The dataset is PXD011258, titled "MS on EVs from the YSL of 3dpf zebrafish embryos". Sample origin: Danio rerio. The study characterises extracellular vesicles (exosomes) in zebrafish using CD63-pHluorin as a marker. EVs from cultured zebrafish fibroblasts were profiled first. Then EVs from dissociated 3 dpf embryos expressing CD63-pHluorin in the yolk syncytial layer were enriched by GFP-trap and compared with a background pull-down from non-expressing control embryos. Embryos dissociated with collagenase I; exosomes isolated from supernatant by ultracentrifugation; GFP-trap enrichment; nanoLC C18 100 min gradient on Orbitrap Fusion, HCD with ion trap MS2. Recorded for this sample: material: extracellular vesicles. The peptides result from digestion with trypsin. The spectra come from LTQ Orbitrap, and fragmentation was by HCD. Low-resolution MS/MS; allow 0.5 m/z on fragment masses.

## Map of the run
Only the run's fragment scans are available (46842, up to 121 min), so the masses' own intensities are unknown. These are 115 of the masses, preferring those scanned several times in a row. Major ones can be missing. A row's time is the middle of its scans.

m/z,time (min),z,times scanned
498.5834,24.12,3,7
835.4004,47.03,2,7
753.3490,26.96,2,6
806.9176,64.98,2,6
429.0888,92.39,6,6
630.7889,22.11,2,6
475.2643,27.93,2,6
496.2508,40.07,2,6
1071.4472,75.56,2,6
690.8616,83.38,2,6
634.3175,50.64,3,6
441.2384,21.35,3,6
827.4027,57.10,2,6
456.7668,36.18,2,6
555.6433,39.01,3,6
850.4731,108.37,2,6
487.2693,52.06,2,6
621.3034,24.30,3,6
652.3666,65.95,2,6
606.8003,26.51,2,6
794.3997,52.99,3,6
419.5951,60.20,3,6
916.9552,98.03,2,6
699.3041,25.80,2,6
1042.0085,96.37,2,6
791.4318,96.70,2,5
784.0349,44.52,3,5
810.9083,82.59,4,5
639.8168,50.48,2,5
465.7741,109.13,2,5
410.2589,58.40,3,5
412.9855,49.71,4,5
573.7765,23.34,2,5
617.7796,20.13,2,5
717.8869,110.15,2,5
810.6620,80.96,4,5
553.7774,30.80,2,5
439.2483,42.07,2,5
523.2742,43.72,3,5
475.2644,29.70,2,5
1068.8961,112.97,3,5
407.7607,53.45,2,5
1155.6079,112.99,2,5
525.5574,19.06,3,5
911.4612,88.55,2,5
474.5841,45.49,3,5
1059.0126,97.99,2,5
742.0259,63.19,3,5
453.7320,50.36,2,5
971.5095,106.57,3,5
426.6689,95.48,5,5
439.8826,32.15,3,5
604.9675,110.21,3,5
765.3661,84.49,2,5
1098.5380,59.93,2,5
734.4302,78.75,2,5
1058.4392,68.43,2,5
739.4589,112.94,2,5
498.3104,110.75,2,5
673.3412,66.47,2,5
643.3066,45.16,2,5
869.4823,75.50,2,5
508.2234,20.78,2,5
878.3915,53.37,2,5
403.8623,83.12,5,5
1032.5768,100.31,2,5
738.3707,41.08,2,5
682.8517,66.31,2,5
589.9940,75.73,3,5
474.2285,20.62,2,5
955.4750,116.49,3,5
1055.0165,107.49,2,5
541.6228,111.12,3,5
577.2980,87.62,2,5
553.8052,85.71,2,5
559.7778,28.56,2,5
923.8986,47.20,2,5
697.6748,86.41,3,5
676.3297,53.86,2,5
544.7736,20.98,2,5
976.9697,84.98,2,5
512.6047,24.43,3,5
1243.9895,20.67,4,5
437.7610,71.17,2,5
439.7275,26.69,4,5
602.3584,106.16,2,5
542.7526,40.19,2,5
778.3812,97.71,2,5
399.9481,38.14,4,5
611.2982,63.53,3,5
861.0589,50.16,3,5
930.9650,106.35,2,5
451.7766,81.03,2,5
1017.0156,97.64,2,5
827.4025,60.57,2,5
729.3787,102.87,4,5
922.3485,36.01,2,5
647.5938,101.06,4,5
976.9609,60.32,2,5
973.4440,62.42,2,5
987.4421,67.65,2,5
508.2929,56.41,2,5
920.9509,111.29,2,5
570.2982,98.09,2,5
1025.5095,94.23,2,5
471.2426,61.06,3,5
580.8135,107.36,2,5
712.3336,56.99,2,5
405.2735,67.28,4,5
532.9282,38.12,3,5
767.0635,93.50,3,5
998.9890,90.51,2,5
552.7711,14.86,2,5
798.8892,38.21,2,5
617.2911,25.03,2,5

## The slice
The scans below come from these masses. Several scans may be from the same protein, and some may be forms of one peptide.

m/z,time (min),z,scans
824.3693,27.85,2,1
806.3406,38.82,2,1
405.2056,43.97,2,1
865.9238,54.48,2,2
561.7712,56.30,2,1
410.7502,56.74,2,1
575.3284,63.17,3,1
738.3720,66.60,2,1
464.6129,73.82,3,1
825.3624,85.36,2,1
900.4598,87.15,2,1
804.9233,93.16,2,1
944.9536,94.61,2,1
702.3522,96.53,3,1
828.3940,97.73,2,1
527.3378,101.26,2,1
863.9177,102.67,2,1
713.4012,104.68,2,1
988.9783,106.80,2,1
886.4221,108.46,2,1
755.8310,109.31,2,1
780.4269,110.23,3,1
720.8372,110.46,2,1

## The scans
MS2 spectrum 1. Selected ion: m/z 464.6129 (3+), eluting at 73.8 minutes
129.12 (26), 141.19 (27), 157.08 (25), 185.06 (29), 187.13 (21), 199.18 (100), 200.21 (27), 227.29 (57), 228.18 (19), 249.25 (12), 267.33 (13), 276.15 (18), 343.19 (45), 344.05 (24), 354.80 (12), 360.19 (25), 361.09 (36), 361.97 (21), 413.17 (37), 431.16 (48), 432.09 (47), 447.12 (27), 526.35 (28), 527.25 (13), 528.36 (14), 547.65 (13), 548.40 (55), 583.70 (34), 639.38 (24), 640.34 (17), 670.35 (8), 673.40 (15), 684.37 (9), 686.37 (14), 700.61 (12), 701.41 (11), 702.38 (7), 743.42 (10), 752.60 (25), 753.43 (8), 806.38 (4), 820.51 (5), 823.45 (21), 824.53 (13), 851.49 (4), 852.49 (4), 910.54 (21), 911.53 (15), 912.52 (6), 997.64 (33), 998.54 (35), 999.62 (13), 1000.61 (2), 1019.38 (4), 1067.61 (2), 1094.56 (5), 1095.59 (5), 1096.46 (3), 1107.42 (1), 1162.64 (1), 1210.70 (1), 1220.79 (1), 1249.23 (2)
Identified fragments: 276.15 -> y2 +EK; 413.17 -> y3 +H; 526.35 -> y4 +I; 639.38 -> y5 +I; 752.60 -> y6 +L; 823.45 -> y7 +A; 910.54 -> y8 +S; 997.64 -> y9 +S; 1094.56 -> y10 +P; 547.65 -> y10 2+; 583.70 -> y11 2+ +A; 227.29 -> b2 +LL; 129.12 -> y1-H2O; 806.38 -> y7-NH3; 199.18 -> a2; 824.53 -> y7 isotope; 911.53 -> y8 isotope
ID: LLAPSSALIIHEK - very high, 99%
Protein: Phosphatidylinositol transfer protein alpha isoform (pitpnaa, Q803U3)

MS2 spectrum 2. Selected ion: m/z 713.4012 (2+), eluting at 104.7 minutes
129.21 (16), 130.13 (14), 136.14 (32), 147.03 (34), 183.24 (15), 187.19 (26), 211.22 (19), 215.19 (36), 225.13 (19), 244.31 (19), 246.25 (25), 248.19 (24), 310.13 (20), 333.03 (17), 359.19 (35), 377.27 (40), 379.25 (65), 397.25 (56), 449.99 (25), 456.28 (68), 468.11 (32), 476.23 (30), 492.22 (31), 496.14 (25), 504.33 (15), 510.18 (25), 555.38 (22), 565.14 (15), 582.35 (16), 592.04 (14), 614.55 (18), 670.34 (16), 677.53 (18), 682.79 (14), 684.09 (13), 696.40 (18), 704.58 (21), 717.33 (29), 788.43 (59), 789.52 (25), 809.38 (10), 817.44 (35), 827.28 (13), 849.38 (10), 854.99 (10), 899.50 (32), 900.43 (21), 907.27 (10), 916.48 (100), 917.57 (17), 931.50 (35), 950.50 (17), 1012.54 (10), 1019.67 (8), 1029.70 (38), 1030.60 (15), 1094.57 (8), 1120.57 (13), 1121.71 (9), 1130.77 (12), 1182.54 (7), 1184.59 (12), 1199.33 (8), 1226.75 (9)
Identified fragments: 147.03 -> y1 +K; 248.19 -> y2 +T; 377.27 -> y3 +E; 476.23 -> y4 +V; 717.33 -> y6 +QL; 359.19 -> y6 2+; 788.43 -> y7 +A; 916.48 -> y8 +Q; 1029.70 -> y9 +L; 1130.77 -> y10 +T; 225.13 -> b2 +[-17.0265]-QL; 397.25 -> b4 +AT; 510.18 -> b5 +L; 950.50 -> b9; 129.21 -> y1-H2O; 1012.54 -> y9-NH3; 1184.59 -> y11-NH3; 379.25 -> b4-H2O; 492.22 -> b5-H2O; 704.58 -> prec-H2O 2+; 789.52 -> y7 isotope; 917.57 -> y8 isotope; 1030.60 -> y9 isotope
ID: [-17.0265]-QLATLQAQLVETK - very high, 99%
Protein: Myosin-10 isoform X1 (myh10, A0A8M3BA62)

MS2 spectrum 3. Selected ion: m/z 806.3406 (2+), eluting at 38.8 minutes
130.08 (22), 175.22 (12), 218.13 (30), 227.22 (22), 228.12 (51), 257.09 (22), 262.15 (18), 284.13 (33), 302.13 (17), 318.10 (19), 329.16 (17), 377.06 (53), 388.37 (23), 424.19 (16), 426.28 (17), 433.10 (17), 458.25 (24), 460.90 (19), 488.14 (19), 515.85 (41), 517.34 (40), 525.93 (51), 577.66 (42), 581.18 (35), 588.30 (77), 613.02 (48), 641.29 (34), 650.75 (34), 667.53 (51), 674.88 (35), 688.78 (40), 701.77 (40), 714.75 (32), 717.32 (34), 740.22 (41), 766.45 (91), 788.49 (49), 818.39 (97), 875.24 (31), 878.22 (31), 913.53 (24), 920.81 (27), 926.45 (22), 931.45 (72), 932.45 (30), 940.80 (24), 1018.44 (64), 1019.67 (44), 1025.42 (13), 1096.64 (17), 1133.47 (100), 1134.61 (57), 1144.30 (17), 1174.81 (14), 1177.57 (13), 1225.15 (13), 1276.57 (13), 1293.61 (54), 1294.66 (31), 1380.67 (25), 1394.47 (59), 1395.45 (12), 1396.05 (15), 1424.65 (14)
Identified fragments: 175.22 -> y1 +R; 388.37 -> y3 +VN; 517.34 -> y4 +E; 588.30 -> y5 +A; 717.32 -> y6 +E; 818.39 -> y7 +T; 931.45 -> y8 +L; 1018.44 -> y9 +S; 1133.47 -> y10 +D; 1293.61 -> y11 +C[+57.0215]; 1394.47 -> y12 +T; 218.13 -> b2 +GC[+57.0215]; 913.53 -> y8-H2O; 1276.57 -> y11-NH3; 932.45 -> y8 isotope; 1134.61 -> y10 isotope; 1294.66 -> y11 isotope; 1395.45 -> y12 isotope
ID: GC[+57.0215]TC[+57.0215]DSLTEAEVNR - very high, 99%
Protein: Ectonucleotide pyrophosphatase/phosphodiesterase 1 (enpp1, B0JZL7)

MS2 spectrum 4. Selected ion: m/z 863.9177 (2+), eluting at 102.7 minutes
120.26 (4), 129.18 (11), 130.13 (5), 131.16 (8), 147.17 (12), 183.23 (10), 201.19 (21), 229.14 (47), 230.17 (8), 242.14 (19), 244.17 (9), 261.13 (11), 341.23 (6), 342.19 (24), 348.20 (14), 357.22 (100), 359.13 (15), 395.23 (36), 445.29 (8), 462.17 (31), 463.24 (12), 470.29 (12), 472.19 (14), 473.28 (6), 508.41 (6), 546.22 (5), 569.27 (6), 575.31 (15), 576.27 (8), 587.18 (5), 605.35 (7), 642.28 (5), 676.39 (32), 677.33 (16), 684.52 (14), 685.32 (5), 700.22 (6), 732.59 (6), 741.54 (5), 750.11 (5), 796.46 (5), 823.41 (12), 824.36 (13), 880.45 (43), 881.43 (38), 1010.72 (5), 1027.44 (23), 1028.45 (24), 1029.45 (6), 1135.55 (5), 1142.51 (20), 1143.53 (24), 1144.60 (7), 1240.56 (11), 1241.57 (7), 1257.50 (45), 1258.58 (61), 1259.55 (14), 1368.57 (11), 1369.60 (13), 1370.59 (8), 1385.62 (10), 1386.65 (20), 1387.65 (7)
Identified fragments: 147.17 -> y1 +K; 261.13 -> y2 +N; 348.20 -> y3 +S; 462.17 -> y4 +N; 575.31 -> y5 +L; 676.39 -> y6 +T; 823.41 -> y7 +F; 880.45 -> y8 +G; 1027.44 -> y9 +F; 1142.51 -> y10 +D; 1257.50 -> y11 +D; 1385.62 -> y12 +Q; 750.11 -> y13 2+ +L; 229.14 -> b2 +ID; 342.19 -> b3 +L; 470.29 -> b4 +Q; 700.22 -> b6 +DD; 129.18 -> y1-H2O; 244.17 -> y2-NH3; 445.29 -> y4-NH3; 1240.56 -> y11-NH3; 1368.57 -> y12-NH3; 684.52 -> y12-H2O 2+; 1135.55 -> b10-NH3; 201.19 -> a2; 120.26 -> F immonium; 463.24 -> y4 isotope; 576.27 -> y5 isotope; 677.33 -> y6 isotope; 1241.57 -> y11-NH3 isotope
ID: IDLQDDFGFTLNSNK - very high, 99%
Protein: Apolipoprotein B-100 (apoba, A0A8N7T7N7)

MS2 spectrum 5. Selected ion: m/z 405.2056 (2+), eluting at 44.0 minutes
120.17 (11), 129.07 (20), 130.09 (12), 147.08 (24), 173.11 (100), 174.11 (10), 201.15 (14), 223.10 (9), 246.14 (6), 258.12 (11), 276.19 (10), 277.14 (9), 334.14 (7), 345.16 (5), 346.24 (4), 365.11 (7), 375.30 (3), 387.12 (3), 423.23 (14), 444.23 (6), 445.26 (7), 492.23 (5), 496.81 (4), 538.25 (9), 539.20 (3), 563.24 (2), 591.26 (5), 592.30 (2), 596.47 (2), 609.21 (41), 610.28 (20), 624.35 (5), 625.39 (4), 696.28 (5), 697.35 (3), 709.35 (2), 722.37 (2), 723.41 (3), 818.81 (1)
Identified fragments: 147.08 -> y1 +K; 276.19 -> y2 +E; 423.23 -> y3 +F; 538.25 -> y4 +D; 609.21 -> y5 +A; 722.37 -> y6 +L; 201.15 -> b2 +SL; 387.12 -> b4 +AD; 129.07 -> y1-H2O; 258.12 -> y2-H2O; 591.26 -> y5-H2O; 173.11 -> a2; 120.17 -> F immonium; 539.20 -> y4 isotope; 610.28 -> y5 isotope
ID: SLADFEK - very high, 98%
Protein: 26S proteasome non-ATPase regulatory subunit 11A (psmd11a, F6P3G4) (or a close relative)

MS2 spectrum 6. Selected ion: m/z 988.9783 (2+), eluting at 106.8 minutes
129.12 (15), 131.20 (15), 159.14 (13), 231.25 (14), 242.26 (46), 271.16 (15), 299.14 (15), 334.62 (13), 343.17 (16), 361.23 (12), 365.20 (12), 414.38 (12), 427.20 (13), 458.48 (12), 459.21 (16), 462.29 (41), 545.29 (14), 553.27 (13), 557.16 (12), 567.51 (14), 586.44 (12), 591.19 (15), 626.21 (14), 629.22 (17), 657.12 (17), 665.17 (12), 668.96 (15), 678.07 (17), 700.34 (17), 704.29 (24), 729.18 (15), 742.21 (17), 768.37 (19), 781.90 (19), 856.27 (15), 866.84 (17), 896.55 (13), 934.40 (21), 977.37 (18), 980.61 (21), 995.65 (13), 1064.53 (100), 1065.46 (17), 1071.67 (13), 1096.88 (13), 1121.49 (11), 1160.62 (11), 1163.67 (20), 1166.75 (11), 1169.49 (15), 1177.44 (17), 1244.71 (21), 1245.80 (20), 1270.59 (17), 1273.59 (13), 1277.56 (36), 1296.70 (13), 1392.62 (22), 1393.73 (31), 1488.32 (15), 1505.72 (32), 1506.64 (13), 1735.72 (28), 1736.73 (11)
Identified fragments: 462.29 -> y4; 591.19 -> y5 +E; 704.29 -> y6 +L; 977.37 -> y8 +C[+57.0215]L; 1064.53 -> y9 +S; 1163.67 -> y10 +V; 1277.56 -> y11 +N; 1392.62 -> y12 +D; 1505.72 -> y13 +L; 1735.72 -> y15 +TE; 242.26 -> b2 +IQ; 343.17 -> b3 +T; 700.34 -> b6 +ELD; 1160.62 -> b10; 1273.59 -> b11 +L; 129.12 -> y1-H2O; 1065.46 -> y9 isotope; 1506.64 -> y13 isotope; 1736.73 -> y15 isotope
ID: IQTELDNVSC[+57.0215]LLEDAEK - very high, 99%
Protein: Myosin-10 isoform X1 (myh10, A0A8M3BA62)

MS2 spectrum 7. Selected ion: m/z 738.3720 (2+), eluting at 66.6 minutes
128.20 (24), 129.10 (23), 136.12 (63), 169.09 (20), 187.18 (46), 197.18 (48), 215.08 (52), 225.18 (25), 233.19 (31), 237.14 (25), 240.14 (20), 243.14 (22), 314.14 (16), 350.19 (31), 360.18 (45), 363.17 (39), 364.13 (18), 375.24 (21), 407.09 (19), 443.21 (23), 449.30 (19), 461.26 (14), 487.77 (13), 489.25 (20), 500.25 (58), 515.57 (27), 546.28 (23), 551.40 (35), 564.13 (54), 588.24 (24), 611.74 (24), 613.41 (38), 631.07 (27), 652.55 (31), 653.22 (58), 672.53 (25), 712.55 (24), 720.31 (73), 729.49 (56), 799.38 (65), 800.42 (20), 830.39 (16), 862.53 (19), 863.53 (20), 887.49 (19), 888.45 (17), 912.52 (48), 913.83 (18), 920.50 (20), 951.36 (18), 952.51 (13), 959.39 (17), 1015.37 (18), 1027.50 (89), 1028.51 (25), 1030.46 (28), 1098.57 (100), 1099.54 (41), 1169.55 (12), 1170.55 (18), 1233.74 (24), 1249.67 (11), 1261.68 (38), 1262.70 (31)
Identified fragments: 363.17 -> y3 +SEK; 500.25 -> y4 +H; 613.41 -> y5 +L; 799.38 -> y7 +SV; 912.52 -> y8 +L; 1027.50 -> y9 +D; 1098.57 -> y10 +A; 1261.68 -> y11 +Y; 215.08 -> b2 +[+42.0106]-AT; 449.30 -> b4 +YA; 564.13 -> b5 +D; 863.53 -> b8 +LSV; 197.18 -> b2-H2O; 360.18 -> b3-H2O; 546.28 -> b5-H2O; 187.18 -> a2; 350.19 -> a3; 729.49 -> prec-H2O 2+; 136.12 -> Y immonium; 800.42 -> y7 isotope; 1028.51 -> y9 isotope; 1099.54 -> y10 isotope; 1262.70 -> y11 isotope
ID: [+42.0106]-ATYADLSVLHSEK - moderate, 70%
Protein: Embryonic 1 beta-globin (hbbe1.3, O93548), if the peptide is right

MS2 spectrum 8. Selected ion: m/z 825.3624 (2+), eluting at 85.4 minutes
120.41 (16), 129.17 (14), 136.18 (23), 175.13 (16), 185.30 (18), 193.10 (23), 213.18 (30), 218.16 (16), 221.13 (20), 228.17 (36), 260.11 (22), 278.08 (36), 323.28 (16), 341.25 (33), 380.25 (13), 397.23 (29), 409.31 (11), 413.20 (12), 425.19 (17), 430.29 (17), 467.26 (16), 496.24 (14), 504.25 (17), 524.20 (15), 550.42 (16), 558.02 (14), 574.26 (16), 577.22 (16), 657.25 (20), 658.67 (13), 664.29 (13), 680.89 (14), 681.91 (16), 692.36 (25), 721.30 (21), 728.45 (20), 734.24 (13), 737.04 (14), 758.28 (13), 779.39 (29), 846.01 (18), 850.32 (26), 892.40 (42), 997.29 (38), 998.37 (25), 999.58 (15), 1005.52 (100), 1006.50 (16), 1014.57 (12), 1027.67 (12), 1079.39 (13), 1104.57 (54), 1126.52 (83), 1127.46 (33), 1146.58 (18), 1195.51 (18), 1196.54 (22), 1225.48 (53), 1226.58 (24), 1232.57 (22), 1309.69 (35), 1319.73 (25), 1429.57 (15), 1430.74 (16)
Identified fragments: 218.16 -> y2 +AK; 721.30 -> y6; 850.32 -> y7 +E; 997.29 -> y8 +F; 1126.52 -> y9 +E; 1225.48 -> y10 +V; 1429.57 -> y12 +GF; 221.13 -> b2 +GY; 278.08 -> b3 +G; 425.19 -> b4 +F; 524.20 -> b5 +V; 260.11 -> b3-H2O; 193.10 -> a2; 397.23 -> a4; 496.24 -> a5; 136.18 -> Y immonium; 998.37 -> y8 isotope; 1127.46 -> y9 isotope; 1226.58 -> y10 isotope; 1430.74 -> y12 isotope
ID: GYGFVEFEC[+57.0215]DEVAK - very high, 99%
Protein: MKI67 FHA domain-interacting nucleolar phosphoprotein (nifk, Q8JIY8)

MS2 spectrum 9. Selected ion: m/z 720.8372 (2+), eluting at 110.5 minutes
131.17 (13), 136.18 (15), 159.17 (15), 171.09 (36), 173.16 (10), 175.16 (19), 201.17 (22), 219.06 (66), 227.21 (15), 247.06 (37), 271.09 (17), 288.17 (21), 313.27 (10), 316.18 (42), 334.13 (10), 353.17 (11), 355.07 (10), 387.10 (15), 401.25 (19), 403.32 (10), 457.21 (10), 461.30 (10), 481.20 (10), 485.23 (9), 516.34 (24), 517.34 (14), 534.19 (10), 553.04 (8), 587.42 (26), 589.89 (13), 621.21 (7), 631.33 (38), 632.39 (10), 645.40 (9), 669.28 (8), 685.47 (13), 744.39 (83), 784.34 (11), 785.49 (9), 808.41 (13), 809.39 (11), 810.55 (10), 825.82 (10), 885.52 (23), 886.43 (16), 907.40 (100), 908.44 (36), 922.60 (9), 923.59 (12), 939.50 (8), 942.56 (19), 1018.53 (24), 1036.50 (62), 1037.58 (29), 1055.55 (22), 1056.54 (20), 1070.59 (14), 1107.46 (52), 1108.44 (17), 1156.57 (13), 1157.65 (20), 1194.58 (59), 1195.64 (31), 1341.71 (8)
Identified fragments: 175.16 -> y1 +R; 288.17 -> y2 +L; 401.25 -> y3 +I; 516.34 -> y4 +D; 631.33 -> y5 +D; 744.39 -> y6 +L; 907.40 -> y7 +Y; 1036.50 -> y8 +E; 1107.46 -> y9 +A; 1194.58 -> y10 +S; 247.06 -> b2 +DM; 334.13 -> b3 +S; 534.19 -> b5 +AE; 271.09 -> y2-NH3; 1018.53 -> y8-H2O; 316.18 -> b3-H2O; 387.10 -> b4-H2O; 219.06 -> a2; 669.28 -> a6; 136.18 -> Y immonium; 632.39 -> y5 isotope; 908.44 -> y7 isotope; 1037.58 -> y8 isotope; 1108.44 -> y9 isotope; 1195.64 -> y10 isotope
ID: DMSAEYLDDILR - very high, 99%
Protein: Sodium/potassium-transporting ATPase subunit alpha-2 isoform X1 (atp1a2a, A0AC58H4U7)

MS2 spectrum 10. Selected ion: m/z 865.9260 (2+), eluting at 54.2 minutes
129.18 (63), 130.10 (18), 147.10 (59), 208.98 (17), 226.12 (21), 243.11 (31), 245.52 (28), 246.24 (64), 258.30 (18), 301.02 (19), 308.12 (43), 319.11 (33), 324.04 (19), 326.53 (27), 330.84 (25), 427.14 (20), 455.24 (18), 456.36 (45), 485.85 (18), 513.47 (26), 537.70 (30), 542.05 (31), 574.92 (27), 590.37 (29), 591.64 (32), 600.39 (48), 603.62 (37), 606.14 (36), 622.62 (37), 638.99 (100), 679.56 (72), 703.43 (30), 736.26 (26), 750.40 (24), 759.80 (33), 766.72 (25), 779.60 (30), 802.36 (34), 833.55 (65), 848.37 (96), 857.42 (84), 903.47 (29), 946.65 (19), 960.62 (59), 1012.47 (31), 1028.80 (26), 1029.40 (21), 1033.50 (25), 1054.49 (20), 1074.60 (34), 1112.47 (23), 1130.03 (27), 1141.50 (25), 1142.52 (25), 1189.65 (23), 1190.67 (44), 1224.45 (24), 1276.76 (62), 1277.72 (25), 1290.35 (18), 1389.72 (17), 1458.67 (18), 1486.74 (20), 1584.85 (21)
Identified fragments: 147.10 -> y1 +K; 246.24 -> y2 +V; 590.37 -> y5 +TNE; 703.43 -> y6 +L; 960.62 -> y8 +KE; 1074.60 -> y9 +N; 537.70 -> y9 2+; 1189.65 -> y10 +D; 1276.76 -> y11 +S; 638.99 -> y11 2+; 759.80 -> y13 2+ +LE; 455.24 -> b4; 1141.50 -> b10; 1584.85 -> b14; 129.18 -> y1-H2O; 308.12 -> b3-H2O; 857.42 -> prec-H2O 2+; 1277.72 -> y11 isotope
ID: [-17.0265]-QTLESDNKELTNEVK - very high, 99%
Protein: Myosin-10 isoform X1 (myh10, A0A8M3BA62)

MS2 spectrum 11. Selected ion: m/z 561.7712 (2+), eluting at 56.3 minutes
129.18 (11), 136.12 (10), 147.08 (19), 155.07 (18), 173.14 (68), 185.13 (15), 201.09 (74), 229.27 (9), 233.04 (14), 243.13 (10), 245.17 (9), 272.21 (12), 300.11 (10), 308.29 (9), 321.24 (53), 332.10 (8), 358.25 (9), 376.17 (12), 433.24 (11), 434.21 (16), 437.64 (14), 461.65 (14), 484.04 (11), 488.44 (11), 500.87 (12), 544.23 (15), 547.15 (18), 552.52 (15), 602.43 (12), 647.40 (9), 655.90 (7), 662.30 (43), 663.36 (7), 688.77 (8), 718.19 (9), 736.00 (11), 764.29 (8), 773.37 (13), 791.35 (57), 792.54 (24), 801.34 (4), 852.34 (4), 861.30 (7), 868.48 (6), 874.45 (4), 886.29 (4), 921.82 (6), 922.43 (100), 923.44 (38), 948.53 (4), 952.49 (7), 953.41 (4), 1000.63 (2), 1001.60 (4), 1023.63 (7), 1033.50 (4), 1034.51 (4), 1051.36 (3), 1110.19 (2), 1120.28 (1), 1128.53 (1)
Identified fragments: 147.08 -> y1 +K; 321.24 -> y3 +SS; 434.21 -> y4 +I; 662.30 -> y6 +DL; 791.35 -> y7 +E; 922.43 -> y8 +M; 461.65 -> y8 2+; 1051.36 -> y9 +E; 201.09 -> b2 +AE; 332.10 -> b3 +M; 773.37 -> y7-H2O; 1033.50 -> y9-H2O; 1034.51 -> y9-NH3; 173.14 -> a2; 433.24 -> a4; 861.30 -> a8; 663.36 -> y6 isotope; 792.54 -> y7 isotope; 923.44 -> y8 isotope
ID: AEMEDLISSK - very high, 99%
Protein: Myosin-10 isoform X1 (myh10, A0A8M3BA62)

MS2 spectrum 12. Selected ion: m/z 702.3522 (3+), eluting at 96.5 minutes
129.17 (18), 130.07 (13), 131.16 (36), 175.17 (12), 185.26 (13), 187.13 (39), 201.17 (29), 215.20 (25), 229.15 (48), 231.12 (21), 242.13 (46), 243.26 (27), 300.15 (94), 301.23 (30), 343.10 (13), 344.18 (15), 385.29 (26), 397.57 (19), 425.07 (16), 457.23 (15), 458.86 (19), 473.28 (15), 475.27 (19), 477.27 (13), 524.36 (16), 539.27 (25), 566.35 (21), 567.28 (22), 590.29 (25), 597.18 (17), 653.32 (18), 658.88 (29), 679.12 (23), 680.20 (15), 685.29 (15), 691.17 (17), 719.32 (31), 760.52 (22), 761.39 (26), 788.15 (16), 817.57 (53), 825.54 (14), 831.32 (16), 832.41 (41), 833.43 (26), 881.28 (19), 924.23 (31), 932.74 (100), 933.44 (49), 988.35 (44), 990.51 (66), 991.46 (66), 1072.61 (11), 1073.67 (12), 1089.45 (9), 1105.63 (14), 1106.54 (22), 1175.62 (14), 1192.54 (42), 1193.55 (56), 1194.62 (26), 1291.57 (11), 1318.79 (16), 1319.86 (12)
Relative to scan 6, the neutral mass is about 128.09 Da heavier. The peaks in common include scan 6's b2 and b3. Shifted by that mass: that scan's y4 to 590.29 (y5 here), y5 to 719.32 (y6 here), y6 to 832.41 (y7 here), y8 to 1105.63 (y9 here), y9 to 1192.54 (y10 here).
Identified fragments: 475.27 -> y4; 590.29 -> y5 +D; 719.32 -> y6 +E; 832.41 -> y7 +L; 473.28 -> y8 2+ +L; 1105.63 -> y9 +C[+57.0215]; 1192.54 -> y10 +S; 597.18 -> y10 2+; 1291.57 -> y11 +V; 817.57 -> y14 2+ +LDN; 932.74 -> y16 2+ +TE; 242.13 -> b2 +IQ; 343.10 -> b3 +T; 567.28 -> b5-H2O; 457.23 -> y4-H2O or b8 2+; 833.43 -> y7 isotope
ID: IQTELDNVSC[+57.0215]LLEDAEKK - very high, 99%
Protein: Myosin-10 isoform X1 (myh10, A0A8M3BA62)

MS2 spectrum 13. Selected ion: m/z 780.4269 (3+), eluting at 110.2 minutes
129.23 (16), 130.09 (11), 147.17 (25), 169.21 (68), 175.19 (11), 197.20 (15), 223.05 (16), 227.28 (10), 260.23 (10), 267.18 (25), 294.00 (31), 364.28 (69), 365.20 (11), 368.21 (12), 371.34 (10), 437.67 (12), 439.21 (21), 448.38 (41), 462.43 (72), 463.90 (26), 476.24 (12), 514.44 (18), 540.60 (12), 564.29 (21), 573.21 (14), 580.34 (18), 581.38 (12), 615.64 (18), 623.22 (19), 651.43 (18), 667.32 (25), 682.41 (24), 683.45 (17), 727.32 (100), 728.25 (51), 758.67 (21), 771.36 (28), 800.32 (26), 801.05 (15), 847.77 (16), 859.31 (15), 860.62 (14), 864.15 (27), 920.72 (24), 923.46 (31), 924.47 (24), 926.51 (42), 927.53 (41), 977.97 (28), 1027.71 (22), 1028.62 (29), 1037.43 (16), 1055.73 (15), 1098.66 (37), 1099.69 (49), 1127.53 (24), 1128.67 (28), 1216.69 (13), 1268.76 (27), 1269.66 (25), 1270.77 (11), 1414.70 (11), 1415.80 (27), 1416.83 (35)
Identified fragments: 147.17 -> y1 +K; 260.23 -> y2 +I; 682.41 -> y6; 926.51 -> y8 +PF; 463.90 -> y8 2+; 514.44 -> y9 2+ +T; 1098.66 -> y10 +A; 1268.76 -> y12 +GI; 1415.80 -> y13 +F; 267.18 -> b2 +HE; 368.21 -> b3 +T; 580.34 -> b5 +VI; 727.32 -> b6 +M[+15.9949]; 364.28 -> b6 2+; 923.46 -> b8 +PV; 462.43 -> b8 2+; 1127.53 -> b10 +FG; 564.29 -> b10 2+; 439.21 -> a4; 1027.71 -> y9 or y19-H2O 2+; 728.25 -> b6 isotope; 1269.66 -> y12 isotope
ID: HETVIM[+15.9949]PVFGIATPFHIATIK picked at isotope +1 - very high, 99%
Protein: FACT complex subunit (supt16h, A5A4L9)

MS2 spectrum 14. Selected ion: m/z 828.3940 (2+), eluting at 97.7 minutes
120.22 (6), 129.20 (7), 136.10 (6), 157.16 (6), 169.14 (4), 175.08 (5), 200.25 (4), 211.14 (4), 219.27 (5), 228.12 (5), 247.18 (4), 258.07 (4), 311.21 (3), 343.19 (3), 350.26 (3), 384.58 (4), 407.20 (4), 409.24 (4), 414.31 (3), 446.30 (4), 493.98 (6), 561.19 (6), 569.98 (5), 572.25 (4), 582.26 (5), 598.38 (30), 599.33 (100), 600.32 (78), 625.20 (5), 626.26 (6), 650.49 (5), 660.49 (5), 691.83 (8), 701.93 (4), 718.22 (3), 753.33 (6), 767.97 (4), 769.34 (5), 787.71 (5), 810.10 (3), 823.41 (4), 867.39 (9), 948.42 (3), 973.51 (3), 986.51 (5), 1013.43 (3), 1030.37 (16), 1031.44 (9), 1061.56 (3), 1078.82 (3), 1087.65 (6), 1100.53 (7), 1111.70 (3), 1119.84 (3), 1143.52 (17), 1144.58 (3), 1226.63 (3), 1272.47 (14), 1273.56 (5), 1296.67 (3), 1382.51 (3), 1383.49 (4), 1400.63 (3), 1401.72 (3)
Identified fragments: 407.20 -> y3 +MEK; 625.20 -> y5 +MS; 753.33 -> y6 +Q; 867.39 -> y7 +N; 1030.37 -> y8 +Y; 1143.52 -> y9 +L; 572.25 -> y9 2+; 1272.47 -> y10 +E; 1400.63 -> y11 +Q; 157.16 -> b2 +GV; 626.26 -> b6; 258.07 -> y2-H2O; 1382.51 -> y11-H2O; 1383.49 -> y11-NH3; 228.12 -> a3; 598.38 -> a6; 136.10 -> Y immonium; 1273.56 -> y10 isotope; 1401.72 -> y11 isotope
ID: GVVQELYNQMSMEK - very high, 99%
Protein: Apolipoprotein B-100 (apoba, A0A8N7T7N7)

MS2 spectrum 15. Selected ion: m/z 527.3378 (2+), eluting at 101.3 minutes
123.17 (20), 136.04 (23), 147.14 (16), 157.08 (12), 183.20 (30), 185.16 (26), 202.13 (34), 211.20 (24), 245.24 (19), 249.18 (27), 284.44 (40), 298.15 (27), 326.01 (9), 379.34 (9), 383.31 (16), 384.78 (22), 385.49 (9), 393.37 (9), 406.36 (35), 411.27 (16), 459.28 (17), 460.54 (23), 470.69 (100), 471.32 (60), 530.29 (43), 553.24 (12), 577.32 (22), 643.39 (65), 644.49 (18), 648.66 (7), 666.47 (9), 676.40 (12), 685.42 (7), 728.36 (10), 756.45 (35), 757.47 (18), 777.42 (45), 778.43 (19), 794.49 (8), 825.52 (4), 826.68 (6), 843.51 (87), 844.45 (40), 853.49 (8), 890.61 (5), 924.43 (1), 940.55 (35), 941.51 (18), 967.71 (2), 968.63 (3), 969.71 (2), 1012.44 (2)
Identified fragments: 147.14 -> y1 +K; 459.28 -> y4 +ALQ; 530.29 -> y5 +A; 643.39 -> y6 +L; 756.45 -> y7 +I; 843.51 -> y8 +S; 940.55 -> y9 +P; 470.69 -> y9 2+; 211.20 -> b2 +LP; 298.15 -> b3 +S; 411.27 -> b4 +I; 666.47 -> b7 +LAA; 825.52 -> y8-H2O; 393.37 -> b4-H2O; 577.32 -> b6-H2O; 890.61 -> b9-NH3; 183.20 -> a2; 383.31 -> a4; 644.49 -> y6 isotope; 757.47 -> y7 isotope; 844.45 -> y8 isotope; 941.51 -> y9 isotope
ID: LPSILAALQK - very high, 99%
Protein: Apolipoprotein B-100 (apoba, A0A8N7T7N7)

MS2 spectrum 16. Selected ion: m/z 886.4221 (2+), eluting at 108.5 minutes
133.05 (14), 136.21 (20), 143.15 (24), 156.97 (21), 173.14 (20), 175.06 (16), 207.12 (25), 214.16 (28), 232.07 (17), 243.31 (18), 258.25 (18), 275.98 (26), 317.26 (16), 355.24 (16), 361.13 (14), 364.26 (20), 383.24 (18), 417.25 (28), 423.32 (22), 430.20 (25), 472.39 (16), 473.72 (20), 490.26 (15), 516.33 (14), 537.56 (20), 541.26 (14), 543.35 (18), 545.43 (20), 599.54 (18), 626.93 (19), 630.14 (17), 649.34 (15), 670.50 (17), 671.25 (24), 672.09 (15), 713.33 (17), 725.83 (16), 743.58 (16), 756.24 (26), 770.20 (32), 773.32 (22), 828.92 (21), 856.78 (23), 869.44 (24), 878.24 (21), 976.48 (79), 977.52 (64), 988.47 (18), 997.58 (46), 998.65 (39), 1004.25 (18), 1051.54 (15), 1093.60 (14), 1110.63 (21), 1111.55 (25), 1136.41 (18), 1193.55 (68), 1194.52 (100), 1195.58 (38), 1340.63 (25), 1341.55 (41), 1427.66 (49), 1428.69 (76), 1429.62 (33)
Identified fragments: 423.32 -> y3 +FTR; 649.34 -> y5 +LL; 976.48 -> y8 +PDD; 1136.41 -> y9 +C[+57.0215]; 1193.55 -> y10 +G; 1340.63 -> y11 +F; 1427.66 -> y12 +S; 232.07 -> b3 +SSG; 156.97 -> b2-H2O; 214.16 -> b3-H2O; 317.26 -> a4; 175.06 -> b2 or y1
ID: SSGISFGC[+57.0215]PDDLLFTR - very high, 99%
Protein: Laminin subunit alpha-5 isoform X1 (lama5, A0AC58IIP2)

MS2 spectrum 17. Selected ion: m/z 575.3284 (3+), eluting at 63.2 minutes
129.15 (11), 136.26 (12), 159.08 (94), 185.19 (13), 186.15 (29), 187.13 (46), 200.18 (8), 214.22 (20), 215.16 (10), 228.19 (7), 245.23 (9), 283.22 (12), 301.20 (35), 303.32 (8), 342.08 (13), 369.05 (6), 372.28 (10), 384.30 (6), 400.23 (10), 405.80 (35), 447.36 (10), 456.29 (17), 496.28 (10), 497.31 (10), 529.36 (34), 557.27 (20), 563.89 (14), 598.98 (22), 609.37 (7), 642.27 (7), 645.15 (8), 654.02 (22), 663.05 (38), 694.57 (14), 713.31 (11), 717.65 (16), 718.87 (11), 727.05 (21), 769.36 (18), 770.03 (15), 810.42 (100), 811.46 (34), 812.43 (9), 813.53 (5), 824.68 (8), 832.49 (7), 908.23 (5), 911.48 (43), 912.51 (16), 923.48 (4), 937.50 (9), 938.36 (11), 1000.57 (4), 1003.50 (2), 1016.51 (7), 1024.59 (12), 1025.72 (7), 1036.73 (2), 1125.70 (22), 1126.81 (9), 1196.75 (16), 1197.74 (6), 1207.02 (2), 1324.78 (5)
Identified fragments: 187.13 -> y2 +AP; 372.28 -> y4 +KG; 1196.75 -> y12; 598.98 -> y12 2+; 1324.78 -> y13 +Q; 663.05 -> y13 2+; 727.05 -> y15 2+ +AG; 400.23 -> b5; 713.31 -> b8 +QQG; 769.36 -> b16 2+; 654.02 -> y13-H2O 2+; 1197.74 -> y12 isotope
ID: LTGAGQQGVTQVVLKGAP - very high, 99%
Protein: Host cell factor 1 (hcfc1b, A0A8M9PQY4)

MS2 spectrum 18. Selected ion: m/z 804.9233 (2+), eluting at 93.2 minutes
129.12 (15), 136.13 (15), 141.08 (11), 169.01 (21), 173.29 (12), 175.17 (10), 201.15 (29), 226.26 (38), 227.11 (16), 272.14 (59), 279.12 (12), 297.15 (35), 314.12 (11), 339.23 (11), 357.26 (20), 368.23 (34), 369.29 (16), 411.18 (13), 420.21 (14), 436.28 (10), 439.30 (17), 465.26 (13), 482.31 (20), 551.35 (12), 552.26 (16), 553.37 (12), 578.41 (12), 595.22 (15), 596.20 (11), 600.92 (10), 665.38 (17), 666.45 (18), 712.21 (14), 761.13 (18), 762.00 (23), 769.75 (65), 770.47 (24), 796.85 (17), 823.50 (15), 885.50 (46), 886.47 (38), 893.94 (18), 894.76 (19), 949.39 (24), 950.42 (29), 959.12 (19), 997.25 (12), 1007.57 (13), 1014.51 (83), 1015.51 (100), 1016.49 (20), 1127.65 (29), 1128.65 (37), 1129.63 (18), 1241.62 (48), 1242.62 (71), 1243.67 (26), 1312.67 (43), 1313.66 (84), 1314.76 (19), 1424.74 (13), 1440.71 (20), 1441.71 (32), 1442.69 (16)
Identified fragments: 175.17 -> y1 +R; 439.30 -> y3 +TY; 552.26 -> y4 +L; 665.38 -> y5 +I; 885.50 -> y7 +GY; 1014.51 -> y8 +E; 1127.65 -> y9 +I; 1241.62 -> y10 +N; 1312.67 -> y11 +A; 1440.71 -> y12 +Q; 769.75 -> y13 2+ +P; 169.01 -> b2 +AP; 297.15 -> b3 +Q; 368.23 -> b4 +A; 482.31 -> b5 +N; 595.22 -> b6 +I; 279.12 -> b3-H2O; 465.26 -> b5-NH3; 578.41 -> b6-NH3; 141.08 -> a2; 136.13 -> Y immonium
ID: APQANIEGYILTYR - very high, 99%
Protein: Tenascin N (tnn, F1QSR3)

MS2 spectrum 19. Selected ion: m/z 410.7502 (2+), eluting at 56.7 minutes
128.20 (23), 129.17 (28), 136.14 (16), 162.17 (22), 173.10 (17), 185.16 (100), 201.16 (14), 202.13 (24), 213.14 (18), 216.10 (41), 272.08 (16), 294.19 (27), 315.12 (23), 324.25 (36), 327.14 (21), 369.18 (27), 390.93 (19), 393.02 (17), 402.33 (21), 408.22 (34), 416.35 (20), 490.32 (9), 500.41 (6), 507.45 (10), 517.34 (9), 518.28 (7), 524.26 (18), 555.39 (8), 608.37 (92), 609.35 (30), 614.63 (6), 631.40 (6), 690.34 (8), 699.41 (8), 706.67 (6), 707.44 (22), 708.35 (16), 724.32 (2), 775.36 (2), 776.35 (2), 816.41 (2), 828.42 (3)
Identified fragments: 294.19 -> y2 +FK; 408.22 -> y3 +N; 507.45 -> y4 +V; 608.37 -> y5 +T; 707.44 -> y6 +V; 213.14 -> b2 +LV; 129.17 -> y1-H2O; 490.32 -> y4-NH3; 690.34 -> y6-NH3; 185.16 -> a2; 609.35 -> y5 isotope
ID: LVTVNFK - high, 90%
Protein: Phosphatidylinositol transfer protein alpha isoform (pitpnaa, Q803U3)

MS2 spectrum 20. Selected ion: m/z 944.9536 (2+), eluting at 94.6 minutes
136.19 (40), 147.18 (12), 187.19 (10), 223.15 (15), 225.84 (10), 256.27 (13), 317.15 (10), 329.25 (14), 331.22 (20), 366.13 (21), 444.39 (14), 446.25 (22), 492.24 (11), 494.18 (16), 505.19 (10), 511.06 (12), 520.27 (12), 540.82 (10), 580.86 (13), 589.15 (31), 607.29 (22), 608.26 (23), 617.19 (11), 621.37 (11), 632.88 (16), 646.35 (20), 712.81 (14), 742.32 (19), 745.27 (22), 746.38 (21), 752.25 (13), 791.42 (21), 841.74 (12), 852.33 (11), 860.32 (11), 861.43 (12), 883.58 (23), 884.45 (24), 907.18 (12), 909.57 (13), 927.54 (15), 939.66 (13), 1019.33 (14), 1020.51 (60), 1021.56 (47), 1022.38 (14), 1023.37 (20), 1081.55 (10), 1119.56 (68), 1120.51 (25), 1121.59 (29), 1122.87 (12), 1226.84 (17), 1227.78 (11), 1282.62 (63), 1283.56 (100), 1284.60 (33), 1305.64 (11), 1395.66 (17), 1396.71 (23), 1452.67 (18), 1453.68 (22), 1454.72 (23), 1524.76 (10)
Identified fragments: 147.18 -> y1 +K; 317.15 -> y3 +GI; 446.25 -> y4 +E; 646.35 -> y6 +SI; 860.32 -> y8 +DV; 1020.51 -> y9 +C[+57.0215]; 1119.56 -> y10 +V; 1282.62 -> y11 +Y; 1395.66 -> y12 +L; 1452.67 -> y13 +G; 366.13 -> b3 +YSD; 494.18 -> b5 +AG; 607.29 -> b6 +L; 589.15 -> b6-H2O; 752.25 -> b7-H2O; 223.15 -> a2; 742.32 -> a7; 1021.56 -> y9 isotope; 1120.51 -> y10 isotope
ID: YSDAGLYVC[+57.0215]DVSIEGIK - very high, 99%
Protein: CD166 antigen homolog A (alcama, Q90460)

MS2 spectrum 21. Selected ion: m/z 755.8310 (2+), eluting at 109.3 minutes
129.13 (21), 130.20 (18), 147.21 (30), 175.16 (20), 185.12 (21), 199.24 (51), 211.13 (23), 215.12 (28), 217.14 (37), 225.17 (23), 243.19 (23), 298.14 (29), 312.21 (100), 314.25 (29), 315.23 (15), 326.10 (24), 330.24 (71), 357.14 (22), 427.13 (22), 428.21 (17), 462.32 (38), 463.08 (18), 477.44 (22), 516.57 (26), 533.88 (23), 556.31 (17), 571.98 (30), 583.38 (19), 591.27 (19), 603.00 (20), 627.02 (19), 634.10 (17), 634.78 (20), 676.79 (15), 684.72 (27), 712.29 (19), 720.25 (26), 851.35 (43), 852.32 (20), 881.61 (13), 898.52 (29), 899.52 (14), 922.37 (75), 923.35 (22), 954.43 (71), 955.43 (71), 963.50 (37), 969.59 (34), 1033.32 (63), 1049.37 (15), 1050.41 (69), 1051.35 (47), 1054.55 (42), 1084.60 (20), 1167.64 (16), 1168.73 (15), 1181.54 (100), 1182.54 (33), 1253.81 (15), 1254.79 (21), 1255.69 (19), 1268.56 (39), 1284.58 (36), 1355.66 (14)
Identified fragments: 147.21 -> y1 +K; 462.32 -> y3 +WE; 720.25 -> y5 +EE; 851.35 -> y6 +M; 922.37 -> y7 +A; 1050.41 -> y8 +Q; 1181.54 -> y9 +M; 217.14 -> b2 +DT; 330.24 -> b3 +I; 1049.37 -> b9; 129.13 -> y1-H2O; 312.21 -> b3-H2O; 591.27 -> y4 or y9 2+; 852.32 -> y6 isotope; 923.35 -> y7 isotope; 1051.35 -> y8 isotope; 1182.54 -> y9 isotope
ID: DTIMQAMEEWEK - very high, 99%
Protein: Apolipoprotein B-100 (apoba, A0A8N7T7N7)

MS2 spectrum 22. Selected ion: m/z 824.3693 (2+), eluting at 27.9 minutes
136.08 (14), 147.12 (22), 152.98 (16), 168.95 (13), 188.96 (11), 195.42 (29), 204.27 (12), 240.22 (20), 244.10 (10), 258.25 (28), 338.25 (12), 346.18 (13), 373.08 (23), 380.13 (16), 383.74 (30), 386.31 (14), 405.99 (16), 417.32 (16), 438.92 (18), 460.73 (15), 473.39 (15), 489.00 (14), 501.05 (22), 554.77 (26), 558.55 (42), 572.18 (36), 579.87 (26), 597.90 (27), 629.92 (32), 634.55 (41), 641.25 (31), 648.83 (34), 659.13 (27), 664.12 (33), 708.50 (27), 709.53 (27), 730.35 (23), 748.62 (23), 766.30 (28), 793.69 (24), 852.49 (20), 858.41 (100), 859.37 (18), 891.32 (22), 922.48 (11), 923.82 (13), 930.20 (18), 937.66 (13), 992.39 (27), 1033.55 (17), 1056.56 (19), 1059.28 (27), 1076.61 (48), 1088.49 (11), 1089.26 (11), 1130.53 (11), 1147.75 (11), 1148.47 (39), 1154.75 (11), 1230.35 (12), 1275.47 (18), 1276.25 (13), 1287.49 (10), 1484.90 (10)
Identified fragments: 147.12 -> y1 +K; 346.18 -> y3 +AQ; 417.32 -> y4 +A; 858.41 -> y8; 1076.61 -> y10 +SM; 1147.75 -> y11 +A; 1275.47 -> y12 +Q; 373.08 -> b3 +[+42.0106]-NTD; 501.05 -> b4 +Q; 572.18 -> b5 +A; 659.13 -> b6 +S; 240.22 -> b2-H2O; 641.25 -> b6-H2O; 258.25 -> b2 or y2-NH3; 1130.53 -> b10 or y11-NH3; 859.37 -> y8 isotope
ID: [+42.0106]-NTDQASMPENTAAQK - high, 90%
Protein: Myosin-10 isoform X1 (myh10, A0A8M3BA62)

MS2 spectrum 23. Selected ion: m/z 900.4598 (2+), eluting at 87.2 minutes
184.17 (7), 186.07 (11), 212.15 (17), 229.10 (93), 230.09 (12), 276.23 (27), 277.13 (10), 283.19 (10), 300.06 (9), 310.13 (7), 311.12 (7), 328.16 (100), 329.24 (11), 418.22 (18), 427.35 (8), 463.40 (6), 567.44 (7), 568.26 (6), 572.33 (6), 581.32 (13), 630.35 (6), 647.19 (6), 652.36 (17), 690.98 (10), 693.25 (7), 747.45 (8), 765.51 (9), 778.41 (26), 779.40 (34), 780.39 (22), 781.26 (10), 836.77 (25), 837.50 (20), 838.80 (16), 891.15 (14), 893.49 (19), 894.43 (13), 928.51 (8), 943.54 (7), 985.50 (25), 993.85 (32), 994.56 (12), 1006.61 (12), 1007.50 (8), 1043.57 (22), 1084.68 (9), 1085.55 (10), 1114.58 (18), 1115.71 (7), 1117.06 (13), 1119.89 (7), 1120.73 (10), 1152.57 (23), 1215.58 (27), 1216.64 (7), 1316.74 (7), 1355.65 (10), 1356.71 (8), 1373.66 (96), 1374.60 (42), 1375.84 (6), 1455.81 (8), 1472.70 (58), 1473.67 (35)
Identified fragments: 418.22 -> y4; 581.32 -> y5 +Y; 652.36 -> y6 +A; 765.51 -> y7 +L; 928.51 -> y8 +Y; 985.50 -> y9 +G; 1114.58 -> y10 +E; 1215.58 -> y11 +T; 1316.74 -> y12 +T; 1373.66 -> y13 +G; 1472.70 -> y14 +V; 229.10 -> b2 +NN; 328.16 -> b3 +V; 427.35 -> b4 +V; 747.45 -> y7-H2O; 1355.65 -> y13-H2O; 212.15 -> b2-NH3; 310.13 -> b3-H2O; 567.44 -> b6-H2O; 300.06 -> a3; 1115.71 -> y10 isotope; 1216.64 -> y11 isotope; 1356.71 -> y13-H2O isotope; 1374.60 -> y13 isotope; 1473.67 -> y14 isotope
ID: NNVVGTTEGYLAYSAIK - very high, 99%
Protein: Transferrin receptor protein 1 (tfr1a, Q5MPX4)

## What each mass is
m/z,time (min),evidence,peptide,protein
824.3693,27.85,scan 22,[+42.0106]-NTDQASMPENTAAQK,myh10
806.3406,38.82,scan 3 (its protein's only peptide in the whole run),GC[+57.0215]TC[+57.0215]DSLTEAEVNR,enpp1 (rests on one peptide)
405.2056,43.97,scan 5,SLADFEK,psmd11a (or a close relative)
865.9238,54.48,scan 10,[-17.0265]-QTLESDNKELTNEVK,myh10
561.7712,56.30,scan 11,AEMEDLISSK,myh10
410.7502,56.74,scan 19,LVTVNFK,pitpnaa
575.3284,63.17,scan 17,LTGAGQQGVTQVVLKGAP,hcfc1b
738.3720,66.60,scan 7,[+42.0106]-ATYADLSVLHSEK (uncertain),"hbbe1.3, if the peptide is right"
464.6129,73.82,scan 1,LLAPSSALIIHEK,pitpnaa
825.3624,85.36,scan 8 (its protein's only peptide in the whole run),GYGFVEFEC[+57.0215]DEVAK,nifk (rests on one peptide)
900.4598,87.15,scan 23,NNVVGTTEGYLAYSAIK,tfr1a
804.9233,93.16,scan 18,APQANIEGYILTYR,tnn
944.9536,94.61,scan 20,YSDAGLYVC[+57.0215]DVSIEGIK,alcama
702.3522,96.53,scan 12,IQTELDNVSC[+57.0215]LLEDAEKK,myh10
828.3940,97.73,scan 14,GVVQELYNQMSMEK,apoba
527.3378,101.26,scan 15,LPSILAALQK,apoba
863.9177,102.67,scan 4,IDLQDDFGFTLNSNK,apoba
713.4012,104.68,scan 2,[-17.0265]-QLATLQAQLVETK,myh10
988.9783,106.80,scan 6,IQTELDNVSC[+57.0215]LLEDAEK,myh10
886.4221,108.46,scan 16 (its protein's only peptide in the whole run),SSGISFGC[+57.0215]PDDLLFTR,lama5 (rests on one peptide)
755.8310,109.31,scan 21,DTIMQAMEEWEK,apoba
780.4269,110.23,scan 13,HETVIM[+15.9949]PVFGIATPFHIATIK picked at isotope +1,supt16h
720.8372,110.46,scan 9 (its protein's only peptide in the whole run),DMSAEYLDDILR,atp1a2a (rests on one peptide)

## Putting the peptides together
- Scans 1 and 19: 2 peptides of Phosphatidylinositol transfer protein alpha isoform (pitpnaa, Q803U3). These scans cover residues 74-86 and 195-201 of its 271 residues.
- Scans 2, 6, 10, 11, 12 and 22: 6 peptides of Myosin-10 isoform X1 (myh10, A0A8M3BA62). These scans cover residues 385-399, 1268-1282, 1326-1343, 1406-1418 and 1552-1561 of its 2014 residues.
- Scans 4, 14, 15 and 21: 4 peptides of Apolipoprotein B-100 (apoba, A0A8N7T7N7). These scans cover residues 3008-3022, 4054-4063, 4251-4262 and 4338-4351 of its 4416 residues.